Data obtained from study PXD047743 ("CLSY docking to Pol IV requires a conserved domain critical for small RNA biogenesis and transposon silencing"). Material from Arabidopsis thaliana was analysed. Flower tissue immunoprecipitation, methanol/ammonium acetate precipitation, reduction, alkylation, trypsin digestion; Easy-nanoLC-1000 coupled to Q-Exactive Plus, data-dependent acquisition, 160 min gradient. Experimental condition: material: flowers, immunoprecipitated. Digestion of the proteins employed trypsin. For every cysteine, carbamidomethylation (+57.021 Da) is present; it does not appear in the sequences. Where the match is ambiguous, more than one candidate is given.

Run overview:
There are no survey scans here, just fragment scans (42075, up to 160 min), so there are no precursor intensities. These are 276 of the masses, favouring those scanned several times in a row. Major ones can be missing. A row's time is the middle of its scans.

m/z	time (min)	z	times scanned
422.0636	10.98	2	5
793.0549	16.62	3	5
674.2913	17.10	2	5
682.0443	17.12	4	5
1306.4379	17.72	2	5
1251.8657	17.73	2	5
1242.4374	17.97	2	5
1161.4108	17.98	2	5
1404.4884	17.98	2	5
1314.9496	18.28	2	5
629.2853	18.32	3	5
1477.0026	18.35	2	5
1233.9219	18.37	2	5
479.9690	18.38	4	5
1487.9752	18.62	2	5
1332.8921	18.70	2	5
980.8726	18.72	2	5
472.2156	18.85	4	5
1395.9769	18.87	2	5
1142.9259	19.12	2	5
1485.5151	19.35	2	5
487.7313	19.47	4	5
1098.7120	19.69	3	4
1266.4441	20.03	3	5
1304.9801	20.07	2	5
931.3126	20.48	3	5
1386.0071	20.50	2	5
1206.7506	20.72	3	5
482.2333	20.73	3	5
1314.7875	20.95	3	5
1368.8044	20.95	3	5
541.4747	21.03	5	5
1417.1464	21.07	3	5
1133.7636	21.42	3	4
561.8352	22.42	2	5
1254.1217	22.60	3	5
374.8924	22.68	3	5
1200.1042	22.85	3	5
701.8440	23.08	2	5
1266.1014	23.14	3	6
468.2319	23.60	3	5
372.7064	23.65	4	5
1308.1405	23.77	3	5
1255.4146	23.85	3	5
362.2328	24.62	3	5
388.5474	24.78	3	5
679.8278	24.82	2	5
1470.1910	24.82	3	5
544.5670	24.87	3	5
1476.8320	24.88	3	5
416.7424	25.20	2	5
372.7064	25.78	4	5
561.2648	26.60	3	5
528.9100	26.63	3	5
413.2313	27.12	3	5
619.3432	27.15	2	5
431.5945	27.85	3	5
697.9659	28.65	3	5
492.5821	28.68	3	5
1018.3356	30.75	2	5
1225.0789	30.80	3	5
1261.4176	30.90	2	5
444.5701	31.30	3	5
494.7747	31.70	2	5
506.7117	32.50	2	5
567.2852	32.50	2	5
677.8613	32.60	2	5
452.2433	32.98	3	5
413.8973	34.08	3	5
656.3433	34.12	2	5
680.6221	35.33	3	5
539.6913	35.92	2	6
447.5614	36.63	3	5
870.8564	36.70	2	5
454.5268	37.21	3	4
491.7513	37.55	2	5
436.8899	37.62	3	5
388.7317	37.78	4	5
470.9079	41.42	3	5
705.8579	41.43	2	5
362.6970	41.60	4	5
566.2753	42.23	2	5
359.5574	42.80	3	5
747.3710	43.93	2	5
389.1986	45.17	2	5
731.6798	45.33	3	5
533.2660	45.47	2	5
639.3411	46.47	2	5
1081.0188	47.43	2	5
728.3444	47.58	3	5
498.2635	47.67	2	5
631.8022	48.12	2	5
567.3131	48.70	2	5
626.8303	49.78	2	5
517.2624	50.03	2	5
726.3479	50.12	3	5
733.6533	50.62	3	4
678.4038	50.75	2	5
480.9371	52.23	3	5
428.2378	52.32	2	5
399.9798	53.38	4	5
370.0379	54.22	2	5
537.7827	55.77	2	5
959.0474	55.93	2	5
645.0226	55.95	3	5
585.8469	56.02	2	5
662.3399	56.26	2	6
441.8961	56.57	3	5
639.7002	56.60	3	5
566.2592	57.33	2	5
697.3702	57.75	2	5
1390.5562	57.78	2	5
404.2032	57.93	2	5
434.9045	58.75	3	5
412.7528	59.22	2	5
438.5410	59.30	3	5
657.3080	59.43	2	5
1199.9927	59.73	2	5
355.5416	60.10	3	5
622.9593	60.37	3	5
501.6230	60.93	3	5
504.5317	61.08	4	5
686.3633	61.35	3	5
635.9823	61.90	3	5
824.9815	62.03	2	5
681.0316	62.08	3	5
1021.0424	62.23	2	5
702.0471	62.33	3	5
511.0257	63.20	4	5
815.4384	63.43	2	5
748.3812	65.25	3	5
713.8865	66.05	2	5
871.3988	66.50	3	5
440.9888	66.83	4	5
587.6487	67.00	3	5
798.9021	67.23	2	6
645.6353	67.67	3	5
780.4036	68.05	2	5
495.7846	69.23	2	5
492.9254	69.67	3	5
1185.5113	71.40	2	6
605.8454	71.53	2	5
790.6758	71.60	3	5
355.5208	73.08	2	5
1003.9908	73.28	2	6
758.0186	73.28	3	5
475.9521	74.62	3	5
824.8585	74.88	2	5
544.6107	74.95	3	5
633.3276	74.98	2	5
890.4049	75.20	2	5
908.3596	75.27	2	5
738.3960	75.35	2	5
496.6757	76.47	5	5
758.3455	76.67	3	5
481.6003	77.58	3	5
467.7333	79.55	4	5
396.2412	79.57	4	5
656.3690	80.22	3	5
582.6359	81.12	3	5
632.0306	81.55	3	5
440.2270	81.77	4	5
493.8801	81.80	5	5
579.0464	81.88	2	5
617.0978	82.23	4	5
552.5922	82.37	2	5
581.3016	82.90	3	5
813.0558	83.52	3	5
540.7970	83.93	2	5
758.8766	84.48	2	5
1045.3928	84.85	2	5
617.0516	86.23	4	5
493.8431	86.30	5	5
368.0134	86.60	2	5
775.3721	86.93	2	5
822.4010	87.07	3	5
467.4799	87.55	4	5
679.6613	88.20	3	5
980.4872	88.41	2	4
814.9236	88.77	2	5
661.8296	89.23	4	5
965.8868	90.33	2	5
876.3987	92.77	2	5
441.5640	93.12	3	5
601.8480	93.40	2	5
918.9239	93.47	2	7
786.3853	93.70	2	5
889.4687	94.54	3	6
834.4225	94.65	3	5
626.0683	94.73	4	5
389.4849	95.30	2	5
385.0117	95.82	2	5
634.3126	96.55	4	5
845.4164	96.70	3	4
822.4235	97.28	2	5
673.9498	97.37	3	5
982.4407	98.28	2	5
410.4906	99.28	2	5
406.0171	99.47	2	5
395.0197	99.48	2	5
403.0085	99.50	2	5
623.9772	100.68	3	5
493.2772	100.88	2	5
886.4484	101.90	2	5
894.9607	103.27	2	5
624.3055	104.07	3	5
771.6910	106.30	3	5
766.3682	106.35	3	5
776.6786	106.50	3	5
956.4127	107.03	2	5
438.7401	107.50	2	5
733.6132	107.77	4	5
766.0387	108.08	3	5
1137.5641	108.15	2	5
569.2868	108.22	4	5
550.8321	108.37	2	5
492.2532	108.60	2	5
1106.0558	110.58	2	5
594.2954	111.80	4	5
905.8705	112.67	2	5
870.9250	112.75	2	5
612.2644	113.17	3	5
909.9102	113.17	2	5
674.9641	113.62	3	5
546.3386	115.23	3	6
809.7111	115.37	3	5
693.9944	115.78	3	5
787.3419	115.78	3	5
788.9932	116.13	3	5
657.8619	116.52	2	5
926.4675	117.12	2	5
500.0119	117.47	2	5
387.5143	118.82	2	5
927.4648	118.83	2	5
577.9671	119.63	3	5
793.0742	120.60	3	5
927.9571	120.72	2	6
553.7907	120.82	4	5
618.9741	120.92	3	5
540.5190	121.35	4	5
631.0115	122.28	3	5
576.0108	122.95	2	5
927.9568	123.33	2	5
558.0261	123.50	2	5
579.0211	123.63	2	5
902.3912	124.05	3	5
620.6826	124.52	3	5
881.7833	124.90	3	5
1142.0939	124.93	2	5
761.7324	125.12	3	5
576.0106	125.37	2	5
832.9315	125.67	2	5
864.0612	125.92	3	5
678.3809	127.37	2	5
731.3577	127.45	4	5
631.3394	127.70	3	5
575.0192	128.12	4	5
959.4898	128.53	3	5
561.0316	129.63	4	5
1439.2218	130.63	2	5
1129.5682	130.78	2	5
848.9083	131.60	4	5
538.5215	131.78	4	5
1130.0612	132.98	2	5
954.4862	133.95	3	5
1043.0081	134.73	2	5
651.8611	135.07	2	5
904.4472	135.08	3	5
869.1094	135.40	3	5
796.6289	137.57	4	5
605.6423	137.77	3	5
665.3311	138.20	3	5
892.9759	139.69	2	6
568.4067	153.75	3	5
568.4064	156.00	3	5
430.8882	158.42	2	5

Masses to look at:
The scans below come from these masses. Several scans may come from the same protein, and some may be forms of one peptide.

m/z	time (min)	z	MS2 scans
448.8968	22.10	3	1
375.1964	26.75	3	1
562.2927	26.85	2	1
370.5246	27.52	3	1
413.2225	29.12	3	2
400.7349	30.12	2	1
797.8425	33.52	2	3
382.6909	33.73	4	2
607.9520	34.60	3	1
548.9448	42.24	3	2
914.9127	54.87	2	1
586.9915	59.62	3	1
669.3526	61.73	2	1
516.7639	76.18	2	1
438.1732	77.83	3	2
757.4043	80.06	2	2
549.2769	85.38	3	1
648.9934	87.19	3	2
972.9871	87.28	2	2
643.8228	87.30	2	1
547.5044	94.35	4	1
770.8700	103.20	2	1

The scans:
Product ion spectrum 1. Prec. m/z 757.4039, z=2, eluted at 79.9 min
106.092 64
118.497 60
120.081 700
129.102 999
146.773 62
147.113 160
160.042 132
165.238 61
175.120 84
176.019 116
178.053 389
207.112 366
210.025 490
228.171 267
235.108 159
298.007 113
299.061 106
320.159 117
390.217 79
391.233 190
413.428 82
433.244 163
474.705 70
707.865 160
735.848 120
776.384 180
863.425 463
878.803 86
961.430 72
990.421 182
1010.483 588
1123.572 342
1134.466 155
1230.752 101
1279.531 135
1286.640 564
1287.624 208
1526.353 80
Fragment assignments:
175.120,y1 +R
390.217,y3 +SQ
776.384,y7
863.425,y8 +S
1010.483,y9 +F
1123.572,y10 +L
1286.640,y11 +Y
707.865,y12^2 +K
228.171,b2 +VK
391.233,b3 +Y
207.112,FS-28 internal
235.108,FS internal
120.081,F immonium
First choice: VKYLFSAESVSQR (0.99)
From: V-type proton ATPase subunit F (VHA-F, Q9ZQX4)

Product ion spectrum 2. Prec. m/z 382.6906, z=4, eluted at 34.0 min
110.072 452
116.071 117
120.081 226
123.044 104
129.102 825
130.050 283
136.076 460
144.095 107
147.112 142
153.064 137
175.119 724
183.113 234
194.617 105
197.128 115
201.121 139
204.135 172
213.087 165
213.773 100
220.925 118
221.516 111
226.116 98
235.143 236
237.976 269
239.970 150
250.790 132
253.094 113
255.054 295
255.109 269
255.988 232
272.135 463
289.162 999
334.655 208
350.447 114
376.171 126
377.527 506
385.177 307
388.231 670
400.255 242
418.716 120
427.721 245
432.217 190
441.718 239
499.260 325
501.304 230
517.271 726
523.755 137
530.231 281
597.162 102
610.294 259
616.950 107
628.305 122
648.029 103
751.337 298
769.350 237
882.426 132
Fragment assignments:
175.119,y1 +R
289.162,y2 +N
388.231,y3 +V
194.617,y3^2
517.271,y4 +E
334.655,b6^2
769.350,b7 +T
385.177,b7^2
882.426,b8 +L
441.718,b8^2
272.135,y2-17
499.260,y4-18
628.305,y5-18
183.113,b2-17
751.337,b7-18
376.171,b7-18^2
253.094,DH internal
110.072,H immonium
First choice: AKDHESTLEEVNR (0.99)
From: NAB domain-containing protein (At1g64330, A0A5S9WRX0)

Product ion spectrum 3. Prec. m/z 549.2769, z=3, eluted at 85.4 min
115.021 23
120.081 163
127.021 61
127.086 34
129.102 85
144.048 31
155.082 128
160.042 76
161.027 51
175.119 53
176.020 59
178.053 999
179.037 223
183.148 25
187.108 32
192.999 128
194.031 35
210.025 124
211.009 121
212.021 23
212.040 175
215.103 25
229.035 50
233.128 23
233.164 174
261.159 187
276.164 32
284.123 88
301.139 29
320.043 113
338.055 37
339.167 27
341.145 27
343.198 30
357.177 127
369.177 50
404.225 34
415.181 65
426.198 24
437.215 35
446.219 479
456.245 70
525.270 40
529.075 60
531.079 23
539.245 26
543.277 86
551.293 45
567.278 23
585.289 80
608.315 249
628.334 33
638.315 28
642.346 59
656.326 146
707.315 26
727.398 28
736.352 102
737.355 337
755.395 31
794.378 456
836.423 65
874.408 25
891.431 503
Fragment assignments:
175.119,y1 +R
276.164,y2 +T
404.225,y3 +Q
551.293,y4 +F
608.315,y5 +G
737.355,y6 +E
794.378,y7 +G
891.431,y8 +P
446.219,y8^2
357.177,b3 +(+42.01)-AKD
456.245,b4 +V
585.289,b5 +E
656.326,b6 +A
755.395,b7 +V
736.352,b14^2
874.408,y8-17
437.215,y8-18^2
339.167,b3-18
567.278,b5-18
638.315,b6-18
628.334,a6
727.398,a7
543.277,precursor-18^3
127.086,PG-28 internal
155.082,PG internal
187.108,DV-28 internal
215.103,DV internal
284.123,PGE internal
341.145,PGEG internal
343.198,KDV internal
415.181,DVEA internal
120.081,F immonium
First choice: (+42.01)-AKDVEAVPGEGFQTR (0.99)
From: Aquaporin PIP2-1 (PIP2-1, P43286)

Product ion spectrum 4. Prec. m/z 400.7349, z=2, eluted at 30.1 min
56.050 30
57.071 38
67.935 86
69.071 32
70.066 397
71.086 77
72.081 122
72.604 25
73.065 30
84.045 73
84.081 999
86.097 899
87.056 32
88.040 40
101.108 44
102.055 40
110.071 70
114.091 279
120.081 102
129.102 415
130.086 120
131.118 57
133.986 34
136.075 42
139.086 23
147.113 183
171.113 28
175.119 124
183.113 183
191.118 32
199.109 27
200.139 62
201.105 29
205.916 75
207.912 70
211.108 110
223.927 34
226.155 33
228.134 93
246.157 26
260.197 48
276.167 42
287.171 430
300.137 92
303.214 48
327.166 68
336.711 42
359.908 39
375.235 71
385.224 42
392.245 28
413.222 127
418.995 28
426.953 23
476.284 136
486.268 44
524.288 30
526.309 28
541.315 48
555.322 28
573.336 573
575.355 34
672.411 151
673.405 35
Fragment assignments:
175.119,y1 +R
375.235,y3 +LS
476.284,y4 +T
573.336,y5 +P
287.171,y5^2
228.134,b2 +LN
555.322,y5-18
211.108,b2-17
200.139,a2
70.066,P immonium
86.097,L/I immonium
87.056,N immonium
First choice: LNPTLSR (0.45); else LNPTVTR (0.15); else something unlisted (0.40)
The fragments do not clearly separate these candidates.
From: ABC transporter G family member 7 (ABCG7, Q9ZU35), if the peptide is right

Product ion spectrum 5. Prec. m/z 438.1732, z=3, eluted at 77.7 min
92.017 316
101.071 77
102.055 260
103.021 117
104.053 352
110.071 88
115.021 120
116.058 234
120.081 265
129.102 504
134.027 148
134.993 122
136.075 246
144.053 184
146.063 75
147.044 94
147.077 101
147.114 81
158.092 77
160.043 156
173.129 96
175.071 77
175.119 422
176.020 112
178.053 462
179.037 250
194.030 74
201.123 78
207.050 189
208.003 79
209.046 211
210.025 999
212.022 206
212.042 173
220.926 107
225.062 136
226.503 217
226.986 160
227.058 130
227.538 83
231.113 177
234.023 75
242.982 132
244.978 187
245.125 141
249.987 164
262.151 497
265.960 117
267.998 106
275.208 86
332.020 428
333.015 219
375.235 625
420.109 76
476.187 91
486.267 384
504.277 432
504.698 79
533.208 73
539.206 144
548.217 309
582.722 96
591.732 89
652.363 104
Fragment assignments: no ion series assigned
First choice: no confident match

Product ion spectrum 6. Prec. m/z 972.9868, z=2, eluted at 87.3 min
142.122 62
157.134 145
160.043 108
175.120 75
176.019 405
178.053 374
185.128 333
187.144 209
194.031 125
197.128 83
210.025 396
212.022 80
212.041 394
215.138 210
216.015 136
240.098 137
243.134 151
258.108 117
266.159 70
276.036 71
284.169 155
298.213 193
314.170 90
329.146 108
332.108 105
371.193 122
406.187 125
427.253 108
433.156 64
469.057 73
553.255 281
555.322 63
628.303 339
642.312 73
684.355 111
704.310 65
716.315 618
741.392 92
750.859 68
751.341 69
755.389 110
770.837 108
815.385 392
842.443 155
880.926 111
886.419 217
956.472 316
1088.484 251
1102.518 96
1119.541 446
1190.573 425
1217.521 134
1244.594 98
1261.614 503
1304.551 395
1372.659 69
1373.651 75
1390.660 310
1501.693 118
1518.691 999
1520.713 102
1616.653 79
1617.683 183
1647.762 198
Fragment assignments:
284.169,y2 +HK
628.303,y5 +SQE
741.392,y6 +L
842.443,y7 +T
956.472,y8 +N
1119.541,y9 +Y
1190.573,y10 +A
1261.614,y11 +A
1390.660,y12 +E
1518.691,y13 +Q
1647.762,y14 +E
880.926,y15^2 +L
185.128,b2 +AL
298.213,b3 +L
427.253,b4 +E
555.322,b5 +Q
684.355,b6 +E
755.389,b7 +A
266.159,y2-18
1102.518,y9-17
1244.594,y11-17
1372.659,y12-18
1373.651,y12-17
1501.693,y13-17
750.859,y13-18^2
751.341,y13-17^2
815.385,y14-18^2
157.134,a2
187.144,TL-28 internal
197.128,TL-18 internal
215.138,TL internal
240.098,EQ-18 internal
243.134,LE internal
258.108,EQ internal
329.146,QEA internal
371.193,LEQ internal
First choice: ALLEQEAAYNTLSQEHK (0.99)
From: NAB domain-containing protein (At1g64330, A0A5S9WRX0)

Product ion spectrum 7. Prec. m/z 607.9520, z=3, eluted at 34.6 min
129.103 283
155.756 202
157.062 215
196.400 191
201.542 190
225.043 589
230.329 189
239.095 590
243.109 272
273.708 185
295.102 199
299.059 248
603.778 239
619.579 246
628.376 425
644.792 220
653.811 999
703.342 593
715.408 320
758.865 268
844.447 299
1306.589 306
Fragment assignments:
628.376,y5
715.408,y6 +S
844.447,y7 +E
1306.589,y12
653.811,y12^2
703.342,y13^2 +V
129.103,y1-18
644.792,y12-18^2
758.865,y14-17^2
157.062,b2-18
243.109,NQ internal
First choice: SSNQVGSSACESPERVK (0.90)
From: Arabinosyltransferase RRA3 (RRA3, Q9LN62)

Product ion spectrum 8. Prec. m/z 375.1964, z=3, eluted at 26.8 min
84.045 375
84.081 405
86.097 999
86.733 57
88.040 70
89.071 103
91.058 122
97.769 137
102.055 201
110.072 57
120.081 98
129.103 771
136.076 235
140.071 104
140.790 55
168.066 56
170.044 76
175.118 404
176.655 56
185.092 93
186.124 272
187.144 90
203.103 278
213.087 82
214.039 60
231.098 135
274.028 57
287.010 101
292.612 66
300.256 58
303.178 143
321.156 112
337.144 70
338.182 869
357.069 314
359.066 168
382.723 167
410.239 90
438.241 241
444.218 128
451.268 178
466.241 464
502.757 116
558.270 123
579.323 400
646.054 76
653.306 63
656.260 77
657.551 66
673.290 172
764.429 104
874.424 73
Fragment assignments:
175.118,y1 +R
303.178,y2 +Q
466.241,y3 +Y
579.323,y4 +I
764.429,y6 +GK
382.723,y6^2
231.098,b2 +TE
438.241,y7-18^2
502.757,y8-18^2
213.087,b2-18
321.156,b6-17^2
203.103,a2
84.045,E-18 immonium
84.081,K-17 immonium
86.097,L/I immonium
102.055,E immonium
136.076,Y immonium
First choice: TEEGKIYQR (0.99)
From: Succinate dehydrogenase [ubiquinone] flavoprotein subunit 1, mitochondrial (SDH1-1, O82663)

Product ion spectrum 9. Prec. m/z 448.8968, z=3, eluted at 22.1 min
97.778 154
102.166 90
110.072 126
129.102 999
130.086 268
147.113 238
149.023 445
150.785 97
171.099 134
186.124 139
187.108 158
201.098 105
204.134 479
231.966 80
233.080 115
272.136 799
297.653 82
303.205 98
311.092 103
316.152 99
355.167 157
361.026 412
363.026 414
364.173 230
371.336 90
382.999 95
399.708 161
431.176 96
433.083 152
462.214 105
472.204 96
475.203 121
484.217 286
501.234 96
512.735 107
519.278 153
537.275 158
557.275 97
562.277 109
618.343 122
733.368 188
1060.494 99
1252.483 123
Fragment assignments:
147.113,y1 +K
204.134,y2 +G
303.205,y3 +V
519.278,y5 +DT
618.343,y6 +V
733.368,y7 +D
537.275,y10^2 +PDK
272.136,b2 +RD
484.217,b4 +PD
364.173,b6^2 +KD
129.102,y1-18
130.086,y1-17
186.124,y2-18
187.108,y2-17
297.653,b5-18^2
355.167,b6-18^2
462.214,b8-18^2
512.735,b9-18^2
562.277,b10-18^2
316.152,VDT internal
431.176,DVDT internal
First choice: RDPDKDVDTVGK (0.99)
From: Arabinosyltransferase RRA3 (RRA3, Q9LN62)

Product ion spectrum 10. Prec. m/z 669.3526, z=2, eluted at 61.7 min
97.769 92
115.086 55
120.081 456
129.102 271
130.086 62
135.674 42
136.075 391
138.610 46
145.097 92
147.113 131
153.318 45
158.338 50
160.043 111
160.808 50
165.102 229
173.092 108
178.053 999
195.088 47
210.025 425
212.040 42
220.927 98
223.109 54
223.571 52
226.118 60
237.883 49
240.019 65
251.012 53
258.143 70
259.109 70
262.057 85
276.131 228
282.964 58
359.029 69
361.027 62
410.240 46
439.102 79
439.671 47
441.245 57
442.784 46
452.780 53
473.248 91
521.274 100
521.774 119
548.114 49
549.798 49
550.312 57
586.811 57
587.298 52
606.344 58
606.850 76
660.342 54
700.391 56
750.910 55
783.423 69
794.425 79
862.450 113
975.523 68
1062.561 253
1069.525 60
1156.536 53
Fragment assignments:
147.113,y1 +K
862.450,y7
975.523,y8 +L
276.131,b2 +FQ
1062.561,b9
129.102,y1-18
130.086,y1-17
258.143,y2-18
586.811,y10-18^2
259.109,b2-17
587.298,b10-18^2
660.342,precursor-18^2
120.081,F immonium
First choice: FQSLSEKLEEK (0.99)
From: NAB domain-containing protein (At1g64330, A0A5S9WRX0)

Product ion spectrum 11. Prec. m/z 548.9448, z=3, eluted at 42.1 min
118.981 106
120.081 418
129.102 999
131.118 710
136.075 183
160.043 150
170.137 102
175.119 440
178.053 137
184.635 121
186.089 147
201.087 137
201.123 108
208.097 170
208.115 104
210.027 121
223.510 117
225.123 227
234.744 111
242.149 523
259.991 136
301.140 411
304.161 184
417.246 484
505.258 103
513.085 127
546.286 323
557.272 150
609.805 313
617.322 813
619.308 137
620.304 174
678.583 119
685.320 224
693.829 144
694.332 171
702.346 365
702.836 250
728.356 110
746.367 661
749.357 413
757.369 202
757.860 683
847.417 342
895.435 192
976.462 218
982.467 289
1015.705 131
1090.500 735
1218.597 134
Fragment assignments:
175.119,y1 +R
304.161,y2 +E
417.246,y3 +L
546.286,y4 +E
617.322,y5 +A
746.367,y6 +E
847.417,y7 +T
976.462,y8 +E
1090.500,y9 +N
1218.597,y10 +K
609.805,y10^2
702.346,y12^2 +GQ
242.149,b2 +LQ
728.356,y6-18
693.829,y12-17^2
757.369,y13-18^2
757.860,y13-17^2
225.123,b2-17
186.089,QG internal
201.087,EA internal
694.332,y12-17^2+i
First choice: LQGQKNETEAELER (0.99)
From: NAB domain-containing protein (At1g64330, A0A5S9WRX0)

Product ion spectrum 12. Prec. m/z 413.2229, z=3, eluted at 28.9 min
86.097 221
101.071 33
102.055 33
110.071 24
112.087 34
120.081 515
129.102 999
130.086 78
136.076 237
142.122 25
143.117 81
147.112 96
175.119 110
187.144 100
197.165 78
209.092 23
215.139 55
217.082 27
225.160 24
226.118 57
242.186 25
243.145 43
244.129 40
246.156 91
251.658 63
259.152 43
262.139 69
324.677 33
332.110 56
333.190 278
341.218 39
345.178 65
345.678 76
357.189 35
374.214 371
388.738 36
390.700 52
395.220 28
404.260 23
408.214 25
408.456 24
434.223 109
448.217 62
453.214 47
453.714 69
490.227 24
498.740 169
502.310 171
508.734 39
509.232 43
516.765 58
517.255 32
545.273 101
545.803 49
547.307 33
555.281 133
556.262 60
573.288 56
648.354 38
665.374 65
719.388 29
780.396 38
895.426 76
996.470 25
Fragment assignments:
175.119,y1 +R
246.156,y2 +A
374.214,y3 +Q
502.310,y4 +K
251.658,y4^2
665.374,y5 +Y
333.190,y5^2
780.396,y6 +D
390.700,y6^2
895.426,y7 +D
448.217,y7^2
996.470,y8 +T
498.740,y8^2
555.281,y9^2 +L
242.186,b2 +KL
573.288,b5 +TDD
357.189,y3-17
243.145,y4-17^2
324.677,y5-17^2
490.227,y8-17^2
225.160,b2-17
556.262,b5-17
187.144,LT-28 internal
215.139,LT internal
217.082,TD internal
332.110,TDD internal
86.097,L/I immonium
101.071,Q immonium
112.087,R-17 immonium
136.076,Y immonium
First choice: KLTDDYKQAR (0.99)
From: NAB domain-containing protein (At1g64330, A0A5S9WRX0)

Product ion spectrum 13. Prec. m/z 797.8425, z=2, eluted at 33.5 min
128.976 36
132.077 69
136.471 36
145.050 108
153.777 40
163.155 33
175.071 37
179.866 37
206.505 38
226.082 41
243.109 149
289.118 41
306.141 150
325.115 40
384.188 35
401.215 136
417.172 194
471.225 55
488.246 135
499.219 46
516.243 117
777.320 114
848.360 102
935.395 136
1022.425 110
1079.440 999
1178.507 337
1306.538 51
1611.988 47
Relative to scan 7, the neutral mass is about 227.16 Da lighter. Moved by the same mass: that scan's y5 to 401.215 (y3 here), y6 to 488.246 (y4 here), y12 to 1079.440 (y10 here).
Fragment assignments:
401.215,y3 +PER
488.246,y4 +S
777.320,y6 +CE
848.360,y7 +A
935.395,y8 +S
1022.425,y9 +S
1079.440,y10 +G
1178.507,y11 +V
175.071,b2 +SS
289.118,b3 +N
417.172,b4 +Q
516.243,b5 +V
384.188,y3-17
471.225,y4-17
499.219,b5-17
243.109,NQ internal
First choice: SSNQVGSSACESPER (0.99)
From: Arabinosyltransferase RRA3 (RRA3, Q9LN62)

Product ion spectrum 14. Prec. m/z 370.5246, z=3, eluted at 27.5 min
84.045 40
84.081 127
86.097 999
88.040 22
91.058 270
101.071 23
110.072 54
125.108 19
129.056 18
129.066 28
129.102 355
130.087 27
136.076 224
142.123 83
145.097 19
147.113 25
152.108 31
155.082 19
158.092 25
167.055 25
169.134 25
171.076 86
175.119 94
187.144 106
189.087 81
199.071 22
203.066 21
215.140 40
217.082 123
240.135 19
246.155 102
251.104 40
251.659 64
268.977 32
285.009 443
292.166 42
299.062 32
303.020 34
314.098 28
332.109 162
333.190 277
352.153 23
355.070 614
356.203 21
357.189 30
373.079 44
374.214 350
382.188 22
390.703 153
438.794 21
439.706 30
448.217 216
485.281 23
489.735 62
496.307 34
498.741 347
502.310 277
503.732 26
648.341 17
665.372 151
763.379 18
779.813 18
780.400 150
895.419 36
Compared with scan 12, this peptide measures about 128.09 Da lighter. The peaks in common include scan 12's y4^2, y5, y5^2, y6, y6^2, y7, y7^2 and y8^2.
Fragment assignments:
175.119,y1 +R
246.155,y2 +A
374.214,y3 +Q
502.310,y4 +K
251.659,y4^2
665.372,y5 +Y
333.190,y5^2
780.400,y6 +D
390.703,y6^2
895.419,y7 +D
448.217,y7^2
498.741,y8^2 +T
215.140,b2 +LT
158.092,y1-17
356.203,y3-18
357.189,y3-17
485.281,y4-17
648.341,y5-17
763.379,y6-17
382.188,y6-17^2
439.706,y7-17^2
489.735,y8-18^2
187.144,a2
189.087,TD-28 internal
199.071,TD-18 internal
217.082,TD internal
292.166,YK internal
314.098,TDD-18 internal
332.109,TDD internal
84.045,Q-17 immonium
84.081,K-17 immonium
86.097,L/I immonium
88.040,D immonium
101.071,Q immonium
136.076,Y immonium
First choice: LTDDYKQAR (0.99)
From: NAB domain-containing protein (At1g64330, A0A5S9WRX0)

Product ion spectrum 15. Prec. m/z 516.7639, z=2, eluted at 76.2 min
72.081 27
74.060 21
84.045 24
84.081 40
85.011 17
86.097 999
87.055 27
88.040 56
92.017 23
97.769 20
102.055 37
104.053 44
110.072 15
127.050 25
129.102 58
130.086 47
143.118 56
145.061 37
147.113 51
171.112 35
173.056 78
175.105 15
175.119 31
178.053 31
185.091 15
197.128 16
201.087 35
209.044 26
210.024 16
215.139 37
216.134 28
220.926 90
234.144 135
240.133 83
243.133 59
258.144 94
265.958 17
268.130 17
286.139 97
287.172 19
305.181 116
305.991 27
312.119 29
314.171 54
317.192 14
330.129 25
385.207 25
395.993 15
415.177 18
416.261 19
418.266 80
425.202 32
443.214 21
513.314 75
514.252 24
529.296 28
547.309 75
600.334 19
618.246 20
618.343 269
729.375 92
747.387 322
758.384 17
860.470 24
Fragment assignments:
147.113,y1 +K
234.144,y2 +S
305.181,y3 +A
418.266,y4 +L
547.309,y5 +E
618.343,y6 +A
747.387,y7 +E
860.470,y8 +L
173.056,b2 +DG
286.139,b3 +L
415.177,b4 +E
129.102,y1-18
130.086,y1-17
216.134,y2-18
287.172,y3-18
529.296,y5-18
600.334,y6-18
729.375,y7-18
268.130,b3-18
88.040,a1
145.061,a2
258.144,a3
143.118,GL-28 internal
171.112,GL internal
201.087,EA internal
215.139,LE-28 internal
243.133,LE internal
312.119,EAE-18 internal
314.171,LEA internal
330.129,EAE internal
385.207,AELA internal
443.214,LEAE internal
84.045,E-18 immonium
84.081,K-17 immonium
86.097,L/I immonium
102.055,E immonium
First choice: DGLEAELASK (0.99)
From: NAB domain-containing protein (At1g64330, A0A5S9WRX0)

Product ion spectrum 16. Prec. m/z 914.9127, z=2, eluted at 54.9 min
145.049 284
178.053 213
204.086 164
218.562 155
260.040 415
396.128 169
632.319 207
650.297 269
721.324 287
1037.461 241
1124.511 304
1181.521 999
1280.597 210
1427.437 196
Fragment assignments:
650.297,y5
721.324,y6 +A
1124.511,y11
1181.521,y12 +G
1280.597,y13 +V
1037.461,b12
First choice: TMSASAVGSSASAASQCQK (0.90)
From: Similarity to unknown protein (Q9FGX7)

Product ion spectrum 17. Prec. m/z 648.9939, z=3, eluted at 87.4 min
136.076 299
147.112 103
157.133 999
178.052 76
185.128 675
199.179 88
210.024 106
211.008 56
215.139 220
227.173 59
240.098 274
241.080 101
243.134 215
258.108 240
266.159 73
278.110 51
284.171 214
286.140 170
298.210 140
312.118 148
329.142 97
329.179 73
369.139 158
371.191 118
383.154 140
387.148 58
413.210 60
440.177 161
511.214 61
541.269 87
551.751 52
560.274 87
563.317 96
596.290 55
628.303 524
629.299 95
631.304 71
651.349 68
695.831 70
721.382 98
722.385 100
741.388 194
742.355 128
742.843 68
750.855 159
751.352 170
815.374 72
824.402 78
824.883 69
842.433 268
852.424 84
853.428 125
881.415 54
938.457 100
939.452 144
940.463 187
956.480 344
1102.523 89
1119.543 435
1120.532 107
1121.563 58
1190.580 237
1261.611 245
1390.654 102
Same neutral mass as scan 6, at another charge and at about the same time. Shared peaks include that scan's y5, y6, y7, y8, y9, y10, y11 and y12.
Fragment assignments:
147.112,y1 +K
284.171,y2 +H
413.210,y3 +E
541.269,y4 +Q
628.303,y5 +S
741.388,y6 +L
371.191,y6^2
842.433,y7 +T
956.480,y8 +N
1119.543,y9 +Y
560.274,y9^2
1190.580,y10 +A
1261.611,y11 +A
631.304,y11^2
1390.654,y12 +E
695.831,y12^2
185.128,b2 +AL
298.210,b3 +L
266.159,y2-18
938.457,y8-18
939.452,y8-17
1102.523,y9-17
551.751,y9-17^2
750.855,y13-18^2
751.352,y13-17^2
815.374,y14-18^2
157.133,a2
199.179,LL-28 internal
215.139,TL internal
227.173,LL internal
240.098,EQ-18 internal
243.134,LE internal
258.108,EQ internal
329.142,QEA internal
329.179,NTL internal
369.139,EQE-18 internal
387.148,EQE internal
136.076,Y immonium
First choice: ALLEQEAAYNTLSQEHK (0.99)
From: NAB domain-containing protein (At1g64330, A0A5S9WRX0)

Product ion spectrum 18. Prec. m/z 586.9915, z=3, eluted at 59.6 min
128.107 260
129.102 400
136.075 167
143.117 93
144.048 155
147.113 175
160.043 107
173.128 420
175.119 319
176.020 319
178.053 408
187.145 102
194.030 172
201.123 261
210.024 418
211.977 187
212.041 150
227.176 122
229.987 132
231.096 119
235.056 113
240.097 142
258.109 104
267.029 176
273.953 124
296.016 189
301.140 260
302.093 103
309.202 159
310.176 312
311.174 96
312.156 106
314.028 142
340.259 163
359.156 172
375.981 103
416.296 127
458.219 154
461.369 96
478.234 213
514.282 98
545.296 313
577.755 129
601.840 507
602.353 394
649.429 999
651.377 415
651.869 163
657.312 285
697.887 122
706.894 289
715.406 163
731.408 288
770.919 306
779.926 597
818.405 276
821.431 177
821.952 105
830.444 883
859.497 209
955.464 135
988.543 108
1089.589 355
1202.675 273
Fragment assignments:
175.119,y1 +R
416.296,y3 +LK
602.353,y5 +GE
731.408,y6 +E
859.497,y7 +K
988.543,y8 +E
1089.589,y9 +T
545.296,y9^2
1202.675,y10 +L
601.840,y10^2
651.377,y11^2 +V
715.406,y12^2 +Q
779.926,y13^2 +E
830.444,y14^2 +T
201.123,b2 +VT
458.219,b4 +EQ
706.894,y12-17^2
770.919,y13-18^2
821.431,y14-18^2
312.156,b3-18
173.128,a2
231.096,TE internal
240.097,EQ-18 internal
258.109,EQ internal
359.156,TEQ internal
First choice: VTEQVLTEKEGELKR (0.99)
From: NAB domain-containing protein (At1g64330, A0A5S9WRX0)

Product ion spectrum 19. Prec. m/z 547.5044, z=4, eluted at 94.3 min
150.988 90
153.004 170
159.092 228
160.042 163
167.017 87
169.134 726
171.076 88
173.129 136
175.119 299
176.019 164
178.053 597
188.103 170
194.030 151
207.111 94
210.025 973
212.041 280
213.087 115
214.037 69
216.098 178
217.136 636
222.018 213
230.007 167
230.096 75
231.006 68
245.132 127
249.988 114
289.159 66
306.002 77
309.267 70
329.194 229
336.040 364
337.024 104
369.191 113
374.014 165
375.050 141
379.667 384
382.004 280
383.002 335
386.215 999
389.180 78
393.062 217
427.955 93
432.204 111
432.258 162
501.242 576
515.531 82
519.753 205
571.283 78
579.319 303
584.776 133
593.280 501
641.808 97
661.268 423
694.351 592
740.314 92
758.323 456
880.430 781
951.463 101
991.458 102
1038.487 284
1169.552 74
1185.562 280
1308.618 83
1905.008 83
Fragment assignments:
175.119,y1 +R
329.194,y3 +PG
386.215,y4 +G
501.242,y5 +D
661.268,y6 +C
758.323,y7 +P
379.667,y7^2
245.132,b2 +LM
641.808,b11^2
369.191,y4-17
740.314,y7-18
217.136,a2
First choice: LMPDKKDFGYSFPCDGPGR (0.90)
From: Photosystem I P700 chlorophyll a apoprotein A2 (psaB, P56767)

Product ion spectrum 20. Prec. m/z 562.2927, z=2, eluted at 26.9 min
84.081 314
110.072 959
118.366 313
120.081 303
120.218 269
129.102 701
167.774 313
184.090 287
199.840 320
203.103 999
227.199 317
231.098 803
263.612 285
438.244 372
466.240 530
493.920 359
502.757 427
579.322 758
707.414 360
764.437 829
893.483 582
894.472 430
The same neutral mass as scan 8, at another charge and at about the same time. The peaks in common include scan 8's b2, y3, y4 and y6.
Fragment assignments:
466.240,y3 +YQR
579.322,y4 +I
707.414,y5 +K
764.437,y6 +G
893.483,y7 +E
231.098,b2 +TE
438.244,y7-18^2
502.757,y8-18^2
203.103,a2
84.081,K-17 immonium
First choice: TEEGKIYQR (0.99)
From: Succinate dehydrogenase [ubiquinone] flavoprotein subunit 1, mitochondrial (SDH1-1, O82663)

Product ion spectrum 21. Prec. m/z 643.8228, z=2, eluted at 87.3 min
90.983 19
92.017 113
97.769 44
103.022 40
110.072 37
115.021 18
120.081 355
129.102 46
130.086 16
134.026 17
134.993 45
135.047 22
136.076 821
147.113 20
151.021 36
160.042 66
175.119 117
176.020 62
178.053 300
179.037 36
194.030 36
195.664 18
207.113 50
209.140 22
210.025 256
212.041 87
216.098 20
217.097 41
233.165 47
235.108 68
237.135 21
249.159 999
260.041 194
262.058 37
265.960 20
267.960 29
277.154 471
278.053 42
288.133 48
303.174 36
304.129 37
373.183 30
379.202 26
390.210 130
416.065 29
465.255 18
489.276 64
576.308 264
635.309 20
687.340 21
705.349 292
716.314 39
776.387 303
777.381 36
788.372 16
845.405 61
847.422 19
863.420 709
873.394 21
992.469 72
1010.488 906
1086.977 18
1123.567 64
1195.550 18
Against scan 1, this peptide measures about 227.16 Da lighter. Shared peaks include scan 1's y1, y3, y7, y8, y9 and y10.
Fragment assignments:
175.119,y1 +R
303.174,y2 +Q
390.210,y3 +S
489.276,y4 +V
576.308,y5 +S
705.349,y6 +E
776.387,y7 +A
863.420,y8 +S
1010.488,y9 +F
1123.567,y10 +L
277.154,b2 +YL
373.183,y3-17
687.340,y6-18
845.405,y8-18
992.469,y9-18
249.159,a2
635.309,precursor-17^2
207.113,FS-28 internal
216.098,SQ internal
217.097,FS-18 internal
235.108,FS internal
120.081,F immonium
136.076,Y immonium
First choice: YLFSAESVSQR (0.99)
From: V-type proton ATPase subunit F (VHA-F, Q9ZQX4)

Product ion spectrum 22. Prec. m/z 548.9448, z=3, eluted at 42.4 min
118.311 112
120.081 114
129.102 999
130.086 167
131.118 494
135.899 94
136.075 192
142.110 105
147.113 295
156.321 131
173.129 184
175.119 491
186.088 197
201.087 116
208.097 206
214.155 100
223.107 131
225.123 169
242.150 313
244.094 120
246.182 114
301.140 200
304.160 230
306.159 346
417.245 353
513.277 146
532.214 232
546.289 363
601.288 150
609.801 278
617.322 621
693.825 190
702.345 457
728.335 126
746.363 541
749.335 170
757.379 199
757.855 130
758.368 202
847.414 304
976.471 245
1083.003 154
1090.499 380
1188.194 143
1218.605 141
The same precursor as scan 11 and at about the same time. The peaks in common include scan 11's y5, y6, y7, y8, y9, y10, y10^2 and y12^2.
Fragment assignments:
175.119,y1 +R
304.160,y2 +E
417.245,y3 +L
546.289,y4 +E
617.322,y5 +A
746.363,y6 +E
847.414,y7 +T
976.471,y8 +E
1090.499,y9 +N
1218.605,y10 +K
609.801,y10^2
702.345,y12^2 +GQ
242.150,b2 +LQ
601.288,y10-17^2
693.825,y12-17^2
757.855,y13-17^2
225.123,b2-17
214.155,a2
186.088,QG internal
201.087,EA internal
244.094,NE internal
First choice: LQGQKNETEAELER (0.99)
From: NAB domain-containing protein (At1g64330, A0A5S9WRX0)

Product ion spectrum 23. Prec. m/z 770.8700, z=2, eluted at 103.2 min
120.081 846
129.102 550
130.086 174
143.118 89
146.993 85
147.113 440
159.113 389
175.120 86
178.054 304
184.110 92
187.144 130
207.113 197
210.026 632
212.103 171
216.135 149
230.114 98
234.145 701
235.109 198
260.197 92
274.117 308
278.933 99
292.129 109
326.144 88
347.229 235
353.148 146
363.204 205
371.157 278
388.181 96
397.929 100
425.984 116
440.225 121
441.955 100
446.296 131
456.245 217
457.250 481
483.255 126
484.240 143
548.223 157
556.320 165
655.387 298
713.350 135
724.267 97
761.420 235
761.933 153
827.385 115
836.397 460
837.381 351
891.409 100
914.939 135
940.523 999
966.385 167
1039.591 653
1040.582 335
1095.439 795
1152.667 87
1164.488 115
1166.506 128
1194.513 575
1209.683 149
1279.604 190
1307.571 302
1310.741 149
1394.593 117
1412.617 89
Fragment assignments:
147.113,y1 +K
234.145,y2 +S
347.229,y3 +L
446.296,y4 +V
713.350,y11^2
724.267,b5
966.385,b7 +LE
1095.439,b8 +E
548.223,b8^2
1194.513,b9 +V
1307.571,b10 +L
129.102,y1-18
130.086,y1-17
216.135,y2-18
1166.506,a9
1279.604,a10
First choice: DRCEYLEEVLSK (0.99)
From: NAB domain-containing protein (At1g64330, A0A5S9WRX0)
Probable co-eluting peptide: QTTGIVGLDVVPNAR, 2+, precursor 770.43. Ions: y1 175.120, b2 230.114, b4 388.181, y4 457.250, y5 556.320, y6 655.387, y9 940.523, y10 1039.591, y11 1152.667, y13 1310.741

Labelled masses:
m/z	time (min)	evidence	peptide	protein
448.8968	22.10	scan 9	RDPDKDVDTVGK	RRA3
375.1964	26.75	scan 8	TEEGKIYQR	SDH1-1
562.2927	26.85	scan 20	TEEGKIYQR	SDH1-1
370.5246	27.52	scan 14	LTDDYKQAR	NAB domain-containing protein (A0A5S9WRX0)
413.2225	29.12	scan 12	KLTDDYKQAR	NAB domain-containing protein (A0A5S9WRX0)
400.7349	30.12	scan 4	LNPTLSR (only a guess)	ABCG7, if the peptide is right
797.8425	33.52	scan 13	SSNQVGSSACESPER	RRA3
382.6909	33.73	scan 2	AKDHESTLEEVNR	NAB domain-containing protein (A0A5S9WRX0)
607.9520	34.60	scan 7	SSNQVGSSACESPERVK	RRA3
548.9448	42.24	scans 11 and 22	LQGQKNETEAELER	NAB domain-containing protein (A0A5S9WRX0)
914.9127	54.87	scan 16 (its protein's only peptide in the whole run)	TMSASAVGSSASAASQCQK	Similarity to unknown protein (Q9FGX7) (rests on one peptide)
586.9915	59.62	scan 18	VTEQVLTEKEGELKR	NAB domain-containing protein (A0A5S9WRX0)
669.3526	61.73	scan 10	FQSLSEKLEEK	NAB domain-containing protein (A0A5S9WRX0)
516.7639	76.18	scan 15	DGLEAELASK	NAB domain-containing protein (A0A5S9WRX0)
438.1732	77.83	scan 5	unassigned	-
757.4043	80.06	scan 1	VKYLFSAESVSQR	VHA-F
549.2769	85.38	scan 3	(+42.01)-AKDVEAVPGEGFQTR	PIP2-1
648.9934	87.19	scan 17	ALLEQEAAYNTLSQEHK	NAB domain-containing protein (A0A5S9WRX0)
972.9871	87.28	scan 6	ALLEQEAAYNTLSQEHK	NAB domain-containing protein (A0A5S9WRX0)
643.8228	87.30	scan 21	YLFSAESVSQR	VHA-F
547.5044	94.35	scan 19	LMPDKKDFGYSFPCDGPGR	psaB
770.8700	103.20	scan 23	DRCEYLEEVLSK	NAB domain-containing protein (A0A5S9WRX0)

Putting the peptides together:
- Scans 1 and 21: 2 peptides of V-type proton ATPase subunit F (VHA-F, Q9ZQX4). These scans cover residues 116-128 of its 128 residues.
- Scans 2, 6, 10, 11, 12, 14, 15, 17, 18, 22 and 23: 9 peptides of NAB domain-containing protein (At1g64330, A0A5S9WRX0). These scans cover residues 212-248, 266-282, 297-306, 381-395, 437-447 and 531-542 of its 555 residues.
- Scans 7, 9 and 13: 3 peptides of Arabinosyltransferase RRA3 (RRA3, Q9LN62). These scans cover residues 54-70 and 209-220 of its 428 residues.